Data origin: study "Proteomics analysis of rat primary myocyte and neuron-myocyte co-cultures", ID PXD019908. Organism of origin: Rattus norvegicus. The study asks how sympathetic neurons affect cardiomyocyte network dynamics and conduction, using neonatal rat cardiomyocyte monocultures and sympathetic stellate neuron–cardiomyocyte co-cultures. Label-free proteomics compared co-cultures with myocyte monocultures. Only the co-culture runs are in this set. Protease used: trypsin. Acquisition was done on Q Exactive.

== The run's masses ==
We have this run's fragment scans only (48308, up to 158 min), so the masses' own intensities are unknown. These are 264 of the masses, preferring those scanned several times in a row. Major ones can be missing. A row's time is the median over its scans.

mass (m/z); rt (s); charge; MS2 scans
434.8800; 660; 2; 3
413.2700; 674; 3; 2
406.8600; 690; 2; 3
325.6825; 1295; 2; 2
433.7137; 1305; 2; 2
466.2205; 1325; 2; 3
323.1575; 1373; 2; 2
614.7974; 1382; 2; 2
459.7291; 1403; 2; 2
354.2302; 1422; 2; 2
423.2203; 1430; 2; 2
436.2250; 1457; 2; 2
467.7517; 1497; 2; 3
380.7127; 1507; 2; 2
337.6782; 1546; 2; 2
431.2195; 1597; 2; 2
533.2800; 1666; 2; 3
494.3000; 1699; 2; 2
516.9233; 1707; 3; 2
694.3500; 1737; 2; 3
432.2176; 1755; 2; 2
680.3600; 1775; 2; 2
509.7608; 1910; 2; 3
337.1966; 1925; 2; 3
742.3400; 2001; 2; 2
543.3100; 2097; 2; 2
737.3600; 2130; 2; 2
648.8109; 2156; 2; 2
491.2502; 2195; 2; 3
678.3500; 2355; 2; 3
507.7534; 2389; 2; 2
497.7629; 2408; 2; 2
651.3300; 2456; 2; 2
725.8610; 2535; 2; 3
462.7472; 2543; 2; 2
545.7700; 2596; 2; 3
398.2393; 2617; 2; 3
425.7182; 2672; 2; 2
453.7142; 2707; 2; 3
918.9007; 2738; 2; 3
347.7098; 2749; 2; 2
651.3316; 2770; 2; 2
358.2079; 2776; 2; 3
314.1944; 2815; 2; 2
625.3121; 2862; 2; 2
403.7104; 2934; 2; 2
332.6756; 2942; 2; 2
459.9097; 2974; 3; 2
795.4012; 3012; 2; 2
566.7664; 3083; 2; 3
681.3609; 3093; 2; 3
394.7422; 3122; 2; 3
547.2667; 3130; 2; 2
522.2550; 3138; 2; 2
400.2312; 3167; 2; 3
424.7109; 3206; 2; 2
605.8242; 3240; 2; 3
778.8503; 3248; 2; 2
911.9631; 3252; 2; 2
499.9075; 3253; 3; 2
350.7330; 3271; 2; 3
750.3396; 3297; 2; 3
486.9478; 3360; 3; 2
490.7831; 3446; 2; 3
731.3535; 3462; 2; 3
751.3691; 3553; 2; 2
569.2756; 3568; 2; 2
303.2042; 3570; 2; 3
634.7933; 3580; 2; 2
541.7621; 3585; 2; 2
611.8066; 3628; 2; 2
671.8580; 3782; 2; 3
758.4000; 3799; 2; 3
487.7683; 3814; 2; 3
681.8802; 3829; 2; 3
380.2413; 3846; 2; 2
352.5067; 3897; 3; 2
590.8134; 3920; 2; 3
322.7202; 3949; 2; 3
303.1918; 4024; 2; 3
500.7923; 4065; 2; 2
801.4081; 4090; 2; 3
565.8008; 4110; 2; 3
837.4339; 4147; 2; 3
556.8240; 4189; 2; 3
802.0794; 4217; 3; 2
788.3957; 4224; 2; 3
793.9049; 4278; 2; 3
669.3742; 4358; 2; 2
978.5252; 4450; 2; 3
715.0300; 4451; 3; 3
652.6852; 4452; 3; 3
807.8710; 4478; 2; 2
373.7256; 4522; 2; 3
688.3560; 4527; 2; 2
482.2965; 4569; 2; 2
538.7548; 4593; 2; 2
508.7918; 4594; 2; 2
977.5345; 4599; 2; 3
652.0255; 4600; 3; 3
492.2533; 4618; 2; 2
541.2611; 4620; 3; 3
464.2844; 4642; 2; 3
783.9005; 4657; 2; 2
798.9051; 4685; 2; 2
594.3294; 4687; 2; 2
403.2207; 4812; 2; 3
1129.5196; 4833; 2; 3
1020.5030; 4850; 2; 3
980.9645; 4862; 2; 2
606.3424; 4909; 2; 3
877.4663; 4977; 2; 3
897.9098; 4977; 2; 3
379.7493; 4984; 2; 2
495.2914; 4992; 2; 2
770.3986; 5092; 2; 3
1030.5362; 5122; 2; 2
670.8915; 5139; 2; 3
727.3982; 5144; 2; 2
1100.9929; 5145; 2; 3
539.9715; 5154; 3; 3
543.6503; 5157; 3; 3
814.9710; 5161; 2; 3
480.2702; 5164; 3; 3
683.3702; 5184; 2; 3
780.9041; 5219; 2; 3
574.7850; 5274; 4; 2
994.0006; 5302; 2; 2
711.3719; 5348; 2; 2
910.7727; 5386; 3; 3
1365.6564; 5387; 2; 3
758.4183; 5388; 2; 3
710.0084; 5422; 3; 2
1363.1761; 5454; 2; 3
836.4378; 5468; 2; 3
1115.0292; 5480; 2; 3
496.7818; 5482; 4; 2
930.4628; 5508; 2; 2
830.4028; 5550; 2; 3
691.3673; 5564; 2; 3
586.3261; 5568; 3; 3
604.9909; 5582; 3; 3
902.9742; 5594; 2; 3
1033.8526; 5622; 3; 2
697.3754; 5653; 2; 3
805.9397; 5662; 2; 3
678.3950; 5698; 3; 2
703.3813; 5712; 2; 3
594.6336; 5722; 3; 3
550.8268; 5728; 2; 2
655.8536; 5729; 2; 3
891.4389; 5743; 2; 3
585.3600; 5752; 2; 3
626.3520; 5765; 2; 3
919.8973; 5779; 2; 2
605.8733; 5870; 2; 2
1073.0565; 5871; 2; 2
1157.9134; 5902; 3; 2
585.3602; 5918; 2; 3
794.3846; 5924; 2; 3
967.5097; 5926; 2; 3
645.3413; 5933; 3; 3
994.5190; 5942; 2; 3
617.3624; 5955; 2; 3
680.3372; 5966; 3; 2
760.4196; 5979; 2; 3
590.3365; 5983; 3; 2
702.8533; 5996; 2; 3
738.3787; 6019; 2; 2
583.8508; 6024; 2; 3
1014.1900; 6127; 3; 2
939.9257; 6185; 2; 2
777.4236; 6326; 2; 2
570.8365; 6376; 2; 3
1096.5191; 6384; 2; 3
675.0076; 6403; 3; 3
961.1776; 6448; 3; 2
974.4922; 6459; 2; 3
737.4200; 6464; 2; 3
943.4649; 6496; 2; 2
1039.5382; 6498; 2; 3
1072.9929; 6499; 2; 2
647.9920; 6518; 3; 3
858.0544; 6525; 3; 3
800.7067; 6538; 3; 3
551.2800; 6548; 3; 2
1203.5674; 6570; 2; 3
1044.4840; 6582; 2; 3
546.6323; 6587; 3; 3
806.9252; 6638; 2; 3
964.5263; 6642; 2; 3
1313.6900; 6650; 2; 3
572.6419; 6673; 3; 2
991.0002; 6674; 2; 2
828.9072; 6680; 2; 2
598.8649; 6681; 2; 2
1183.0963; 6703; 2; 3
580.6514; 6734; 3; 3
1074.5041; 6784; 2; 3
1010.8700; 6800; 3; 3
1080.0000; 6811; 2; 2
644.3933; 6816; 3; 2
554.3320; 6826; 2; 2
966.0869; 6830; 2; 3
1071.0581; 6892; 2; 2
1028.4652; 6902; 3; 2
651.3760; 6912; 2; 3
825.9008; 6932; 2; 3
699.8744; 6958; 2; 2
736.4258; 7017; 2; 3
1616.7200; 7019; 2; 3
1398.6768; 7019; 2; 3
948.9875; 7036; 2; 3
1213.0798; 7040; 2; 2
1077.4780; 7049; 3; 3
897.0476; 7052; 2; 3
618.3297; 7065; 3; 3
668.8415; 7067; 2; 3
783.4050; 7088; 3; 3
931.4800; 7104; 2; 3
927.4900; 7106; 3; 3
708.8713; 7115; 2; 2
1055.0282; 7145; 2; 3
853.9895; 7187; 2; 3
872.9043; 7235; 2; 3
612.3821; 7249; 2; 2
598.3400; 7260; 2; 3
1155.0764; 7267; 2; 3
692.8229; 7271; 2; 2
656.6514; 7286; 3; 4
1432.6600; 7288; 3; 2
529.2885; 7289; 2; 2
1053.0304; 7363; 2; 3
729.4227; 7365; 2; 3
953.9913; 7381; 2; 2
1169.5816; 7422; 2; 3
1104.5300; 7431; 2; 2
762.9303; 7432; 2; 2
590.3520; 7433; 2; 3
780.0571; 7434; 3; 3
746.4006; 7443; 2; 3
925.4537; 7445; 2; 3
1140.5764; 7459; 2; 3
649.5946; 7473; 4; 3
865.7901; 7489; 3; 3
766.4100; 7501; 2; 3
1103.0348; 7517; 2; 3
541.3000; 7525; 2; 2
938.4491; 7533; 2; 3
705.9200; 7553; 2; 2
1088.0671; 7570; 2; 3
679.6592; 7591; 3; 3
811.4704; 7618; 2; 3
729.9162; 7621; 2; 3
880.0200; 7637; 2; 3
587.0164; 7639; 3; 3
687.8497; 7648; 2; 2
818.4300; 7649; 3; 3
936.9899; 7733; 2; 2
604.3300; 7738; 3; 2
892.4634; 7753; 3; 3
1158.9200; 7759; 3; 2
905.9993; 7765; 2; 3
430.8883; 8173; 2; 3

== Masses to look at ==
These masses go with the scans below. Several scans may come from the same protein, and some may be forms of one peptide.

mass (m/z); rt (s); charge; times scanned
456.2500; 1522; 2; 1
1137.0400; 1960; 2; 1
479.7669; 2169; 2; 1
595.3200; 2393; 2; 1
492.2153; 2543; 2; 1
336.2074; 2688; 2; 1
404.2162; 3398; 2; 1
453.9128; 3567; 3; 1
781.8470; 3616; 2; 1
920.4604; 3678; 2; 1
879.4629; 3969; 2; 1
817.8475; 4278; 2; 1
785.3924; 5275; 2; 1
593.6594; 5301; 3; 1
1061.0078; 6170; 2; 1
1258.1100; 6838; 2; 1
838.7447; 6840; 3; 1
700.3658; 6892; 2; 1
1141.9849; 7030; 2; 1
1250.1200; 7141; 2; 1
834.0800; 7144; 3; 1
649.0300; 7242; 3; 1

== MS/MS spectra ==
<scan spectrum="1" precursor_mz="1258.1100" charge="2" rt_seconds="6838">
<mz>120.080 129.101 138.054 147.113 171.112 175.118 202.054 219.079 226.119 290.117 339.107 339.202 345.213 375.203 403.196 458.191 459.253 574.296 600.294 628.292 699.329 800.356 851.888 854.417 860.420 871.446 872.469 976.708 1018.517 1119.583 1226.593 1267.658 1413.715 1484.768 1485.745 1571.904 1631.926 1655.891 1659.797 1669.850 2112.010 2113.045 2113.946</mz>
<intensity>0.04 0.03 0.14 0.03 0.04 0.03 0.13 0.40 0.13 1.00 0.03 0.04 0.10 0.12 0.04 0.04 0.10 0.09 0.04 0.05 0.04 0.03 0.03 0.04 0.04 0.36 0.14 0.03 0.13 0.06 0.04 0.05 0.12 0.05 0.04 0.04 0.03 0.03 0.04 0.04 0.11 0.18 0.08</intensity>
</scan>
Peptide candidates:
* AM(ox)ALPSSGEGLAFFTFPSIDNPTK via the M+1 peak, 90%
Protein: Heme oxygenase 1 (Hmox1, P06762)
Fragment assignments:
* 120.080 = Imm-F
* 129.101 = y1-H2O
* 147.113 = y1
* 171.112 = internal-GL
* 219.079 = b2
* 226.119 = b3-CH4SO
* 290.117 = b3
* 339.202 = b4-CH4SO
* 345.213 = y3
* 375.203 = a4
* 403.196 = b4
* 458.191 = internal-PSSGE
* 459.253 = y4
* 854.417 = y8-NH3
* 871.446 = y8
* 1018.517 = y9
* 1119.583 = y10
* 1413.715 = y12
* 1484.768 = y13
* 2112.010 = y20

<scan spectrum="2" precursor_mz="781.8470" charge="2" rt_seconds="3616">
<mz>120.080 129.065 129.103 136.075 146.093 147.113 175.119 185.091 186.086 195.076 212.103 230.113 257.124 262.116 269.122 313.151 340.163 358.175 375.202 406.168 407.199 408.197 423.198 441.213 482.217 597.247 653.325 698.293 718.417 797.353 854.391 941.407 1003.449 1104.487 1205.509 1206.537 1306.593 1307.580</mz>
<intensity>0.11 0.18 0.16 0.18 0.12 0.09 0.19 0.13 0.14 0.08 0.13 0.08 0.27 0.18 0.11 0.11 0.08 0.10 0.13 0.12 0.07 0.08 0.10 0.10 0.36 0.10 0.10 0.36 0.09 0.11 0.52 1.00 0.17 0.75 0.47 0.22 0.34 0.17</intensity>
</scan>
Peptide candidates:
* AGQTTYSGVTDC(cam)FR, 99%
Protein: Electrogenic aspartate/glutamate antiporter SLC25A13, mitochondrial (Slc25a13, F1LZW6)
Fragment assignments:
* 120.080 = Imm-F
* 129.065 = b2
* 136.075 = Imm-Y
* 175.119 = y1
* 186.086 = internal-GQ
* 212.103 = internal-QT-H2O
* 230.113 = internal-QT
* 257.124 = b3
* 340.163 = b4-H2O
* 358.175 = b4
* 441.213 = b5-H2O
* 482.217 = y3
* 597.247 = y4
* 698.293 = y5
* 797.353 = y6
* 854.391 = y7
* 941.407 = y8
* 1104.487 = y9
* 1205.509 = y10
* 1306.593 = y11

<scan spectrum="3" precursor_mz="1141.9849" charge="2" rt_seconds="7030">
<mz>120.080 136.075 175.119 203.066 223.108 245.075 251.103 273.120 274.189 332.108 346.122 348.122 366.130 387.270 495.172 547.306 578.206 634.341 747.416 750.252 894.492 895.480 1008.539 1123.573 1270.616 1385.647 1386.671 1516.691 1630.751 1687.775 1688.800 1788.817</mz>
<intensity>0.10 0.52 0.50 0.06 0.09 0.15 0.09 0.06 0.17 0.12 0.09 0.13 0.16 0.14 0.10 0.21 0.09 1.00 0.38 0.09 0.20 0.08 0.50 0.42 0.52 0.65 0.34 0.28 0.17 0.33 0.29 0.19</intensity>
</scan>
Peptide candidates:
* YSDETGNMDFDNFISC(cam)LVR, 99%
Protein: Calpain small subunit 1 (Capns1, Q64537)
Fragment assignments:
* 120.080 = Imm-F
* 136.075 = Imm-Y
* 175.119 = y1
* 203.066 = internal-SD
* 223.108 = a2
* 245.075 = internal-DE
* 251.103 = b2
* 273.120 = internal-TGN
* 274.189 = y2
* 332.108 = internal-SDE
* 348.122 = b3-H2O
* 366.130 = b3
* 387.270 = y3
* 495.172 = b4
* 547.306 = y4
* 578.206 = b5-H2O
* 634.341 = y5
* 747.416 = y6
* 750.252 = b7-NH3
* 894.492 = y7
* 1008.539 = y8
* 1123.573 = y9
* 1270.616 = y10
* 1385.647 = y11
* 1516.691 = y12
* 1630.751 = y13
* 1687.775 = y14
* 1788.817 = y15

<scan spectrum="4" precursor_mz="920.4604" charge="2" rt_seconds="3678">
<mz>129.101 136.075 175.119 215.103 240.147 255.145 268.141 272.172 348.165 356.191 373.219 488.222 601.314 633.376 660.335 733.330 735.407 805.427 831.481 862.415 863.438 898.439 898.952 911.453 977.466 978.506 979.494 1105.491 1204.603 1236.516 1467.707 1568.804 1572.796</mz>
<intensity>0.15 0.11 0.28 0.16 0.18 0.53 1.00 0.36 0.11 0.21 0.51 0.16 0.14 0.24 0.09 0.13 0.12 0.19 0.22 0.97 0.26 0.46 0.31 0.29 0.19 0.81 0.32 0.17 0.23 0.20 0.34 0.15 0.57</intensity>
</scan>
Peptide candidates:
* (pyro)-QRPASLVQDTTSAETPR, 99%
Protein: Heme oxygenase 1 (Hmox1, P06762)
Fragment assignments:
* 175.119 = y1
* 240.147 = a2
* 255.145 = y2-NH3
* 268.141 = b2
* 272.172 = y2
* 348.165 = b3-NH3
* 356.191 = y3-NH3
* 373.219 = y3
* 660.335 = y6
* 735.407 = b7
* 862.415 = y8
* 911.453 = precursor-H2O++
* 977.466 = y9
* 978.506 = b9
* 1105.491 = y10
* 1204.603 = y11
* 1467.707 = b14
* 1572.796 = y15

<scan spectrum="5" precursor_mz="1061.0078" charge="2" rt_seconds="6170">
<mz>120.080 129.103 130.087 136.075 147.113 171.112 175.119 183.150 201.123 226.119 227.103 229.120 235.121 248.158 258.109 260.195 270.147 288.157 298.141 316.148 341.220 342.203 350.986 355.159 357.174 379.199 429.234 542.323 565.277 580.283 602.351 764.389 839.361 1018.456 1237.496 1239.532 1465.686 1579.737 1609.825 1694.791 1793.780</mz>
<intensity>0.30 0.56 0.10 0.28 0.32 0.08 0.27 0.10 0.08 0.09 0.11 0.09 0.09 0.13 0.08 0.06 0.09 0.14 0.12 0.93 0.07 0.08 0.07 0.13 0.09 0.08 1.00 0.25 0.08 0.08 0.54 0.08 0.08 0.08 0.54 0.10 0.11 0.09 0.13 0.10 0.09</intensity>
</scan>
Peptide candidates:
* (fo)-SSILLDVKPWDDETDMTK, 40%
Protein: Elongation factor 1-beta (Eef1b2, A6IPG1), if the peptide is right
Fragment assignments:
* 129.103 = y1-H2O
* 130.087 = y1-NH3
* 147.113 = y1
* 201.123 = internal-SI
* 229.120 = internal-LD
* 248.158 = y2
* 288.157 = a3
* 298.141 = b3-H2O
* 316.148 = b3
* 342.203 = internal-LLD
* 379.199 = y3
* 429.234 = b4
* 542.323 = b5
* 839.361 = y7
* 1237.496 = y10

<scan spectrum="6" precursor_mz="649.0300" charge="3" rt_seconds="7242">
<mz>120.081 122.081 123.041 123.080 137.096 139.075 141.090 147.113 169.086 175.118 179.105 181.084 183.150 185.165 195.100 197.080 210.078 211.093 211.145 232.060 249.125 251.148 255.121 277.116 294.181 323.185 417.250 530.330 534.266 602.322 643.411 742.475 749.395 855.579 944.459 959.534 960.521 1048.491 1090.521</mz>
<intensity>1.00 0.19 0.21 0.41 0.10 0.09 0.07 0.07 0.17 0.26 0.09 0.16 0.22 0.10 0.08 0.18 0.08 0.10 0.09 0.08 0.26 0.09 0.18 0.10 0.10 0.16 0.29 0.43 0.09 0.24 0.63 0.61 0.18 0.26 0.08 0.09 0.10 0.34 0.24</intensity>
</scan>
Peptide candidates:
* FETRPPFSQLVLLLER, 90%
Protein: Platelet-derived growth factor receptor beta (Pdgfrb, Q05030)
Fragment assignments:
* 120.081 = Imm-F
* 175.118 = y1
* 249.125 = a2
* 277.116 = b2
* 417.250 = y3
* 530.330 = y4
* 534.266 = b4
* 602.322 = b10++
* 643.411 = y5
* 742.475 = y6
* 855.579 = y7
* 944.459 = b8-H2O
* 1090.521 = b9

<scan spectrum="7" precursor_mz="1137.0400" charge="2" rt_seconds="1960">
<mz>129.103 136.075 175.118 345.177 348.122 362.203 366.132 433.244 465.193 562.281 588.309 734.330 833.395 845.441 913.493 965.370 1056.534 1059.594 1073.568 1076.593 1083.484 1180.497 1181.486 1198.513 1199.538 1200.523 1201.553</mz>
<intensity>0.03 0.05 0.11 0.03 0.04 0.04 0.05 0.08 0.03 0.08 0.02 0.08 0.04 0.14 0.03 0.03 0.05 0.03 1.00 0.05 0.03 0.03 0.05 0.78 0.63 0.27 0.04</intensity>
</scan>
Peptide candidates: unassigned

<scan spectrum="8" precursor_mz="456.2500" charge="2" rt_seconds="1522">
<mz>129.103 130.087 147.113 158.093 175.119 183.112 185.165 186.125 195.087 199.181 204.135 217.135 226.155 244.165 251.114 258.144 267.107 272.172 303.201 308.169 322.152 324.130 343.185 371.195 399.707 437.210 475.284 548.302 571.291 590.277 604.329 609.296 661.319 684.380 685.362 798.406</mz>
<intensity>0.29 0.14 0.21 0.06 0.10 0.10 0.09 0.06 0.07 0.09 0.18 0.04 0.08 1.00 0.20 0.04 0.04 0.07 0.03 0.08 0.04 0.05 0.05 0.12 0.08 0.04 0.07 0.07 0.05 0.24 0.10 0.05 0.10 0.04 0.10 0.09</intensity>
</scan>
Peptide candidates:
* LGHEATVGK, 99%
Protein: ATP-citrate synthase (Acly, P16638)
Fragment assignments:
* 129.103 = y1-H2O
* 130.087 = y1-NH3
* 147.113 = y1
* 204.135 = y2
* 258.144 = internal-TVG
* 303.201 = y3
* 308.169 = b3
* 324.130 = internal-GHE
* 371.195 = y7++
* 399.707 = y8++
* 437.210 = b4
* 475.284 = y5
* 604.329 = y6
* 609.296 = b6
* 798.406 = y8

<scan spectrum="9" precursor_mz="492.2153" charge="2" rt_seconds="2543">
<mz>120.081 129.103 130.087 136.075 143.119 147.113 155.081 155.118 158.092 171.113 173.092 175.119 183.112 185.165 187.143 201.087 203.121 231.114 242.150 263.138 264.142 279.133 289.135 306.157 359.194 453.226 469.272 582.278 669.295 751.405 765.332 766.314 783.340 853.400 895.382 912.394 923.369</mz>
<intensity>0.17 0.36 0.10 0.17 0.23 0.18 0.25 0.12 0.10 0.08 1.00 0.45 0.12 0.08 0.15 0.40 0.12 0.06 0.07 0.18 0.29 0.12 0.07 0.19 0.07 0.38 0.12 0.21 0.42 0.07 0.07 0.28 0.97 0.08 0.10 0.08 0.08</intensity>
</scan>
Peptide candidates:
* AENSEFMR, 99%
Protein: Heme oxygenase 1 (Hmox1, P06762)
Fragment assignments:
* 120.081 = Imm-F
* 158.092 = y1-NH3
* 173.092 = a2
* 175.119 = y1
* 201.087 = b2
* 289.135 = y2-NH3
* 306.157 = y2
* 453.226 = y3
* 582.278 = y4
* 669.295 = y5
* 765.332 = y6-H2O
* 766.314 = y6-NH3
* 783.340 = y6
* 912.394 = y7

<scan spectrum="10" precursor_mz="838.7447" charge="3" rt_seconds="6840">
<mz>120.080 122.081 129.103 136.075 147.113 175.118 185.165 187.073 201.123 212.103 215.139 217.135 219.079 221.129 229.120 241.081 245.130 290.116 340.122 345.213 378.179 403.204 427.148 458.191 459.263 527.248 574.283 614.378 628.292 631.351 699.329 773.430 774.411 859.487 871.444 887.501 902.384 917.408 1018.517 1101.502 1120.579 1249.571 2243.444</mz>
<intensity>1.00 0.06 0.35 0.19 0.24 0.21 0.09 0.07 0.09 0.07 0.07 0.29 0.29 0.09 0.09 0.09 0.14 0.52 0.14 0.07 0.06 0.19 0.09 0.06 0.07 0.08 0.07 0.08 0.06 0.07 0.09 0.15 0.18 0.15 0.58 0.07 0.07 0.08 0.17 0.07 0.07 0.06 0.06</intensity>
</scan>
Peptide candidates:
* AM(ox)ALPSSGEGLAFFTFPSIDNPTK, 90%
Protein: Heme oxygenase 1 (Hmox1, P06762)
Fragment assignments:
* 120.080 = Imm-F
* 129.103 = y1-H2O
* 147.113 = y1
* 187.073 = internal-GE
* 201.123 = internal-SI
* 212.103 = internal-NP
* 217.135 = internal-FP-CO
* 219.079 = b2
* 221.129 = y4-H2O++
* 229.120 = internal-ID
* 245.130 = internal-FP
* 290.116 = b3
* 345.213 = y3
* 403.204 = b4
* 458.191 = internal-PSSGE
* 459.263 = y4
* 527.248 = internal-PSIDN
* 574.283 = y5
* 774.411 = y7
* 871.444 = y8
* 917.408 = b10
* 1018.517 = y9

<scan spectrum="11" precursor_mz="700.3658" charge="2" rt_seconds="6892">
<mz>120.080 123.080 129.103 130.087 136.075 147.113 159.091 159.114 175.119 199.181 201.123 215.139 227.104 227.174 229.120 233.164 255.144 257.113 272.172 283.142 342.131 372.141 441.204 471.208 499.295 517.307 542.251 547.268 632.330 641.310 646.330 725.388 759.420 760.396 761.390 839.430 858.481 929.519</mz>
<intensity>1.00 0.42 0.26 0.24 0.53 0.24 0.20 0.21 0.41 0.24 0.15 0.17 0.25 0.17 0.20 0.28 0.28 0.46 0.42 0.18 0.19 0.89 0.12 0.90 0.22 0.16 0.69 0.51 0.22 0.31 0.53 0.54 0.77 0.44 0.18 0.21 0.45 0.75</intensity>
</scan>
Peptide candidates:
* (fo)-DLDVAVLVGSMPR, 90%
Protein: Malate dehydrogenase, cytoplasmic (Mdh1, O88989)
Fragment assignments:
* 175.119 = y1
* 229.120 = a2
* 255.144 = y2-NH3
* 257.113 = b2
* 272.172 = y2
* 372.141 = b3
* 471.208 = b4
* 542.251 = b5
* 547.268 = y5
* 641.310 = b6
* 646.330 = y6
* 759.420 = y7
* 858.481 = y8
* 929.519 = y9

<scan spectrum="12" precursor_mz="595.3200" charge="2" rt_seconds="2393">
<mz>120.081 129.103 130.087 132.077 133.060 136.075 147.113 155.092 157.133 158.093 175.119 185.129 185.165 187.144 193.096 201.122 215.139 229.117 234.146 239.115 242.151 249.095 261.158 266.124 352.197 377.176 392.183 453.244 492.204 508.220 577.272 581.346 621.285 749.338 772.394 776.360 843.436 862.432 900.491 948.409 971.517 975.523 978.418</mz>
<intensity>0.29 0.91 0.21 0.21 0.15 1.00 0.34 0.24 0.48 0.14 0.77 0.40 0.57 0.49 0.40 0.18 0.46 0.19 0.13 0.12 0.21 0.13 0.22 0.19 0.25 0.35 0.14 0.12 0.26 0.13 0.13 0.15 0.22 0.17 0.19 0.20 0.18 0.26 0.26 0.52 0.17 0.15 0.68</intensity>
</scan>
Peptide candidates:
* TLLLQGHHDR, 90%
Protein: WD repeat and FYVE domain-containing protein 1 (Wdfy1, A0A0G2K3L8)
Fragment assignments:
* 158.093 = y1-NH3
* 175.119 = y1
* 187.144 = a2
* 215.139 = b2
* 621.285 = y5
* 749.338 = y6
* 862.432 = y7
* 900.491 = b8
* 975.523 = y8

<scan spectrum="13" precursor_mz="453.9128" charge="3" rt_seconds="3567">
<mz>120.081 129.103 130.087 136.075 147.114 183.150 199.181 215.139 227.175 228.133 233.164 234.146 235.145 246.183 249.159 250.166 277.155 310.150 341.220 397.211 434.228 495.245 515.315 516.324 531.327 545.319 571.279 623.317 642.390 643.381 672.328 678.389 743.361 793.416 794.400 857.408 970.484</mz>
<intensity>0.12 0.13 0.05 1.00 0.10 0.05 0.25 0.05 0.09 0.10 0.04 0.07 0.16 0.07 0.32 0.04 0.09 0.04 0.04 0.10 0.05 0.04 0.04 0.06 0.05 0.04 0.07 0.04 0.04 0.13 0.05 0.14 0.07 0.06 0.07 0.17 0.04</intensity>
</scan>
Peptide candidates:
* YLILNATHAESK, 99%
Protein: 14-3-3 protein beta/alpha (Ywhab, P35213)
Fragment assignments:
* 129.103 = y1-H2O
* 130.087 = y1-NH3
* 136.075 = Imm-Y
* 147.114 = y1
* 199.181 = internal-LI-CO
* 227.175 = internal-LI
* 228.133 = internal-LN
* 234.146 = y2
* 249.159 = a2
* 277.155 = b2
* 310.150 = internal-ATH
* 341.220 = internal-ILN
* 434.228 = y4
* 571.279 = y5
* 672.328 = y6
* 743.361 = y7
* 857.408 = y8
* 970.484 = y9

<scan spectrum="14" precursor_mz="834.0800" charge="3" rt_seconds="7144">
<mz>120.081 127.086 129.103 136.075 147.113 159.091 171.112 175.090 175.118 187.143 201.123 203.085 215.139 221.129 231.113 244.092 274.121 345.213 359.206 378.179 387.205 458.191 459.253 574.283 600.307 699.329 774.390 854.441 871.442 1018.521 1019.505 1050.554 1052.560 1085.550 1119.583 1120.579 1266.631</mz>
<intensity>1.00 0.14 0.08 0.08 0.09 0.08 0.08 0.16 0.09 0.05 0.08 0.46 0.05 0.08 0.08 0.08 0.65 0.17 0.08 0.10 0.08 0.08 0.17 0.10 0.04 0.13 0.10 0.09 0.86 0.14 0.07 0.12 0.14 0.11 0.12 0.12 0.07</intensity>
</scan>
Peptide candidates:
* AMALPSSGEGLAFFTFPSIDNPTK via the M+2 peak, 99%
Protein: Heme oxygenase 1 (Hmox1, P06762)
Fragment assignments:
* 120.081 = Imm-F
* 129.103 = y1-H2O
* 147.113 = y1
* 171.112 = internal-GL
* 175.090 = a2
* 201.123 = internal-SI
* 203.085 = b2
* 221.129 = y4-H2O++
* 244.092 = internal-GEG
* 274.121 = b3
* 345.213 = y3
* 387.205 = b4
* 458.191 = internal-PSSGE
* 459.253 = y4
* 574.283 = y5
* 774.390 = y7
* 854.441 = y8-NH3
* 871.442 = y8
* 1018.521 = y9
* 1085.550 = b12
* 1119.583 = y10
* 1120.579 = y10 isotope
* 1266.631 = y11

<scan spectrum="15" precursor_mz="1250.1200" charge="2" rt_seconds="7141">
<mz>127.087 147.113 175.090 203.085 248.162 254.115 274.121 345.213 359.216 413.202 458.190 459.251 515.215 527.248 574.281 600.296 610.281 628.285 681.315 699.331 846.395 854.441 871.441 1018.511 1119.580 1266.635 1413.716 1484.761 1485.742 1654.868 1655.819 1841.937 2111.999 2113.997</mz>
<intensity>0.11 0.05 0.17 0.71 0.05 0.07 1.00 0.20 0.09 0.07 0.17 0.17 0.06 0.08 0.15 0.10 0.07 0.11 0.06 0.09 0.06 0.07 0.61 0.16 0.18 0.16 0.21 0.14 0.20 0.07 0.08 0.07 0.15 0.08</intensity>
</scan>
Peptide candidates:
* AMALPSSGEGLAFFTFPSIDNPTK via the M+1 peak, 99%
Protein: Heme oxygenase 1 (Hmox1, P06762)
Fragment assignments:
* 147.113 = y1
* 175.090 = a2
* 203.085 = b2
* 248.162 = y2
* 274.121 = b3
* 345.213 = y3
* 413.202 = internal-PSID
* 458.190 = internal-PSSGE
* 459.251 = y4
* 527.248 = internal-PSIDN
* 574.281 = y5
* 854.441 = y8-NH3
* 871.441 = y8
* 1018.511 = y9
* 1119.580 = y10
* 1266.635 = y11
* 1413.716 = y12
* 1484.761 = y13
* 1654.868 = y15
* 2111.999 = y20

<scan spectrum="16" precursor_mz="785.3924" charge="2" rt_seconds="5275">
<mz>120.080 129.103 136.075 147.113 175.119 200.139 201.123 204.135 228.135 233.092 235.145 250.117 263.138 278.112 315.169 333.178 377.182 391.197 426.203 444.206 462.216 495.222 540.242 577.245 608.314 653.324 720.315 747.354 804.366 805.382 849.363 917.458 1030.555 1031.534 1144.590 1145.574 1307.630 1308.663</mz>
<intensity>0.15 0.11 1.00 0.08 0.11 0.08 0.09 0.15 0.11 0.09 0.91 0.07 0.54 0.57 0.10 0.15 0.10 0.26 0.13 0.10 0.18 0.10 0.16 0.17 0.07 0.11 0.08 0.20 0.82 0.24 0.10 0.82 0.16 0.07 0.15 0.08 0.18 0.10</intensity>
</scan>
Peptide candidates:
* GYRRALPTDNYFP, 55%
Protein: RCG40918 (rCG_40918, A6KL25), if the peptide is right
Fragment assignments:
* 120.080 = Imm-F
* 136.075 = Imm-Y
* 263.138 = y2
* 426.203 = y3
* 540.242 = y4
* 1030.555 = b9
* 1144.590 = b10
* 1307.630 = b11

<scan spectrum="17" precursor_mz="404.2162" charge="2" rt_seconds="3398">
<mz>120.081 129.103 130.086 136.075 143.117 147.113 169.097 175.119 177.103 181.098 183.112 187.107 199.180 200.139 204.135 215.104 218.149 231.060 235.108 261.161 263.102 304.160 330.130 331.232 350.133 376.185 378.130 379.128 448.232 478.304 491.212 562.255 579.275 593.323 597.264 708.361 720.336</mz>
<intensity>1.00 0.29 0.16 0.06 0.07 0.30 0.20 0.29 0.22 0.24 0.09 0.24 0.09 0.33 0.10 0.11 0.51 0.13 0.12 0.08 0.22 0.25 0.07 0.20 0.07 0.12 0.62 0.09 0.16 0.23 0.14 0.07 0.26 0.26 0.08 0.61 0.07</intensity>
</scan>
Peptide candidates:
* VDDFLAK, 99%
Protein: 6-phosphogluconate dehydrogenase, decarboxylating (Pgd, P85968)
Fragment assignments:
* 120.081 = Imm-F
* 129.103 = y1-H2O
* 130.086 = y1-NH3
* 147.113 = y1
* 187.107 = a2
* 200.139 = y2-H2O
* 215.104 = b2
* 218.149 = y2
* 231.060 = internal-DD
* 235.108 = internal-DF-CO
* 261.161 = internal-FL
* 263.102 = internal-DF
* 330.130 = b3
* 331.232 = y3
* 376.185 = internal-DFL
* 378.130 = internal-DDF
* 478.304 = y4
* 491.212 = internal-DDFL
* 593.323 = y5
* 708.361 = y6

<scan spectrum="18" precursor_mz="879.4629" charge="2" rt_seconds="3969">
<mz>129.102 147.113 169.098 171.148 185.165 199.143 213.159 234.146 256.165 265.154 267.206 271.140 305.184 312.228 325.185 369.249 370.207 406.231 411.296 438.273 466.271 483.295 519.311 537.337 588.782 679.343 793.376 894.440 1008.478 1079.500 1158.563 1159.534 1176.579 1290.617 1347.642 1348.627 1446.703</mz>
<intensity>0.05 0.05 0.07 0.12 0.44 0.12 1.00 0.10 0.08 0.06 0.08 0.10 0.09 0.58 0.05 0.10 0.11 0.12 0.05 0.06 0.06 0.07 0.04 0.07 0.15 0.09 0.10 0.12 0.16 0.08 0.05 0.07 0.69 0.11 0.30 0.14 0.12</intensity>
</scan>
Peptide candidates:
* VIVVGNPANTNC(cam)LTASK, 99%
Protein: Malate dehydrogenase, cytoplasmic (Mdh1, O88989)
Fragment assignments:
* 129.102 = y1-H2O
* 147.113 = y1
* 169.098 = internal-PA
* 171.148 = internal-VV-CO
* 185.165 = a2
* 199.143 = internal-VV
* 213.159 = b2
* 234.146 = y2
* 256.165 = internal-VVG
* 271.140 = internal-VGN
* 305.184 = y3
* 312.228 = b3
* 369.249 = internal-IVVG
* 370.207 = internal-VVGN
* 406.231 = y4
* 411.296 = b4
* 519.311 = y5
* 588.782 = y11++
* 679.343 = y6
* 793.376 = y7
* 894.440 = y8
* 1008.478 = y9
* 1079.500 = y10
* 1158.563 = y11-H2O
* 1159.534 = y11-NH3
* 1176.579 = y11
* 1290.617 = y12
* 1347.642 = y13
* 1446.703 = y14

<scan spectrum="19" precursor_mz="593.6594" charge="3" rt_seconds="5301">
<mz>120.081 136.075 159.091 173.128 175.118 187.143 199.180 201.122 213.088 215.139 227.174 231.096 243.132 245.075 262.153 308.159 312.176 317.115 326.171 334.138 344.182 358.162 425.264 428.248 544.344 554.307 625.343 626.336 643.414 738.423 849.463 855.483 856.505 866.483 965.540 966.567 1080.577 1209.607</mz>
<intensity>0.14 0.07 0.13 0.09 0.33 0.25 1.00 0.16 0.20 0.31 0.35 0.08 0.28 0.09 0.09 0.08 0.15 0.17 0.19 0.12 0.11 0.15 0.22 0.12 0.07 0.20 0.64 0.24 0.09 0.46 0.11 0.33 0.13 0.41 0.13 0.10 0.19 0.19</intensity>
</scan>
Peptide candidates:
* LLETLEDVQIAELHR, 99%
Protein: Platelet-derived growth factor receptor beta (Pdgfrb, Q05030)
Fragment assignments:
* 175.118 = y1
* 187.143 = internal-TL-CO
* 199.180 = a2
* 213.088 = internal-ET-H2O
* 215.139 = internal-TL
* 227.174 = b2
* 231.096 = internal-ET
* 243.132 = internal-LE
* 245.075 = internal-ED
* 312.176 = y2
* 326.171 = internal-LET-H2O
* 344.182 = internal-LET
* 358.162 = internal-LED
* 425.264 = y3
* 554.307 = y4
* 625.343 = y5
* 738.423 = y6
* 849.463 = y7-NH3
* 866.483 = y7
* 965.540 = y8
* 1080.577 = y9
* 1209.607 = y10

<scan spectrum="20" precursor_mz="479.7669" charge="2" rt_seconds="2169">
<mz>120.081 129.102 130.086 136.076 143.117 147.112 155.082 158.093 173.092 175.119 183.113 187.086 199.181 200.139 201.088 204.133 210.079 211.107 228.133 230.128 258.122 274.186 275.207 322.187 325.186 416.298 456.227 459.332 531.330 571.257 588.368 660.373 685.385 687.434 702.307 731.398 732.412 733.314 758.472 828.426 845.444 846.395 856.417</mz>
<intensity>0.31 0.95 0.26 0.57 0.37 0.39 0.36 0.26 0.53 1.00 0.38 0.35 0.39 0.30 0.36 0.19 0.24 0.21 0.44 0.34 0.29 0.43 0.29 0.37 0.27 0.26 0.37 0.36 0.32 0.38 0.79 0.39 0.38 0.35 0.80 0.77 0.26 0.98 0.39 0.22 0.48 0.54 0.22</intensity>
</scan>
Peptide candidates:
* LNAEDIKR, 99%
Protein: ATP-citrate synthase (Acly, P16638)
Fragment assignments:
* 158.093 = y1-NH3
* 175.119 = y1
* 200.139 = a2
* 211.107 = b2-NH3
* 228.133 = b2
* 416.298 = y3
* 531.330 = y4
* 660.373 = y5
* 731.398 = y6
* 828.426 = y7-NH3
* 845.444 = y7

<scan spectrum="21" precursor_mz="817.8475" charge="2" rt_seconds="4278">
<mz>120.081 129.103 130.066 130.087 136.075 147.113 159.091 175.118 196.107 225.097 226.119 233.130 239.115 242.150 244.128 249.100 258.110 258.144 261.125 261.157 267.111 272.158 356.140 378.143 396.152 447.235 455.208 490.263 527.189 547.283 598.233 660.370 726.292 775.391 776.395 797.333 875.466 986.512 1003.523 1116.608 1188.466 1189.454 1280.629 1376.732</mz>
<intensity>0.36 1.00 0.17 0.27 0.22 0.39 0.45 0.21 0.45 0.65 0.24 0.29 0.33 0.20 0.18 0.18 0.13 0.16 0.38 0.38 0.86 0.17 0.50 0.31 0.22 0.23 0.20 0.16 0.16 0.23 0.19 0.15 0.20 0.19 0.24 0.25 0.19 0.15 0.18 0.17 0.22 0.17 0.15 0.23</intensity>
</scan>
Peptide candidates:
* HEEMAQAFEDWNK, 99%
Protein: 6-phosphogluconate dehydrogenase, decarboxylating (Pgd, P85968)
Fragment assignments:
* 120.081 = Imm-F
* 129.103 = y1-H2O
* 130.087 = y1-NH3
* 147.113 = y1
* 159.091 = Imm-W
* 239.115 = a2
* 244.128 = y2-NH3
* 249.100 = b2-H2O
* 261.157 = y2
* 267.111 = b2
* 378.143 = b3-H2O
* 396.152 = b3
* 447.235 = y3
* 455.208 = y7++
* 527.189 = b4
* 598.233 = b5
* 726.292 = b6
* 797.333 = b7
* 1188.466 = b10

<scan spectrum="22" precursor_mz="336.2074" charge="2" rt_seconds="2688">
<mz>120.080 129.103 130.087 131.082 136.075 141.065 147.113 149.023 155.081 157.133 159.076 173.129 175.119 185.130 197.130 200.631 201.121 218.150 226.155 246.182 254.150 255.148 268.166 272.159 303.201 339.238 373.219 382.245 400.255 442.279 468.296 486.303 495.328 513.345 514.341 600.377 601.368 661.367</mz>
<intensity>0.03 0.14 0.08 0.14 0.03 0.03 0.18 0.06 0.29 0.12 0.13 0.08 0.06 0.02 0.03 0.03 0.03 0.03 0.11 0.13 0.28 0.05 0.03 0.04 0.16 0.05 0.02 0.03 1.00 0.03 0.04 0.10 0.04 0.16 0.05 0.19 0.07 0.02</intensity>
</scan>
Peptide candidates:
* ASLPGVK, 99%
Protein: Elongation factor 1-beta (Eef1b2, A6IPG1)
Fragment assignments:
* 129.103 = y1-H2O
* 130.087 = y1-NH3
* 131.082 = a2
* 141.065 = b2-H2O
* 147.113 = y1
* 155.081 = internal-PG
* 159.076 = b2
* 200.631 = y4++
* 246.182 = y2
* 254.150 = b3-H2O
* 268.166 = internal-LPG
* 272.159 = b3
* 303.201 = y3
* 382.245 = y4-H2O
* 400.255 = y4
* 513.345 = y5
* 600.377 = y6

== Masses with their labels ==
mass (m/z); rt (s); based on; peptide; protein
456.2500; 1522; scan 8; LGHEATVGK; Acly
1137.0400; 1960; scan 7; unassigned; -
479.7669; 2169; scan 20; LNAEDIKR; Acly
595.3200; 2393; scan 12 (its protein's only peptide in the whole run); TLLLQGHHDR; Wdfy1 (rests on one peptide)
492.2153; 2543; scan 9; AENSEFMR; Hmox1
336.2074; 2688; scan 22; ASLPGVK; Eef1b2
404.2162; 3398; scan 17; VDDFLAK; Pgd
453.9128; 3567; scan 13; YLILNATHAESK; Ywhab
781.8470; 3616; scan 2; AGQTTYSGVTDC(cam)FR; Slc25a13
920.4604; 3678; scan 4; (pyro)-QRPASLVQDTTSAETPR; Hmox1
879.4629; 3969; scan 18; VIVVGNPANTNC(cam)LTASK; Mdh1
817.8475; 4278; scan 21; HEEMAQAFEDWNK; Pgd
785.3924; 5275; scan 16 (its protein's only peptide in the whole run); GYRRALPTDNYFP (uncertain); RCG40918 (A6KL25), if the peptide is right (rests on one peptide)
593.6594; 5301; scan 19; LLETLEDVQIAELHR; Pdgfrb
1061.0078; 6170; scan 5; (fo)-SSILLDVKPWDDETDMTK (only a guess); Eef1b2, if the peptide is right
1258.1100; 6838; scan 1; AM(ox)ALPSSGEGLAFFTFPSIDNPTK via the M+1 peak; Hmox1
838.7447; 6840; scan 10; AM(ox)ALPSSGEGLAFFTFPSIDNPTK; Hmox1
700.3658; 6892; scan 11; (fo)-DLDVAVLVGSMPR; Mdh1
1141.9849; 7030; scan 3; YSDETGNMDFDNFISC(cam)LVR; Capns1
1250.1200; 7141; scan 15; AMALPSSGEGLAFFTFPSIDNPTK via the M+1 peak; Hmox1
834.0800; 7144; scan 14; AMALPSSGEGLAFFTFPSIDNPTK via the M+2 peak; Hmox1
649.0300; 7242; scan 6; FETRPPFSQLVLLLER; Pdgfrb

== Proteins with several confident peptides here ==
- Scans 1, 4, 9, 10, 14 and 15: 3 peptides of Heme oxygenase 1 (Hmox1, P06762). These scans cover residues 28-35, 154-177 and 238-254 of its 289 residues.
- Scans 6 and 19: 2 peptides of Platelet-derived growth factor receptor beta (Pdgfrb, Q05030). These scans cover residues 317-331 and 944-959 of its 1097 residues.
- Scans 8 and 20: 2 peptides of ATP-citrate synthase (Acly, P16638). These scans cover residues 89-97 and 160-167 of its 1100 residues.
- Scans 11 and 18: 2 peptides of Malate dehydrogenase, cytoplasmic (Mdh1, O88989). These scans cover residues 80-92 and 126-142 of its 334 residues.
- Scans 17 and 21: 2 peptides of 6-phosphogluconate dehydrogenase, decarboxylating (Pgd, P85968). These scans cover residues 39-45 and 213-225 of its 483 residues.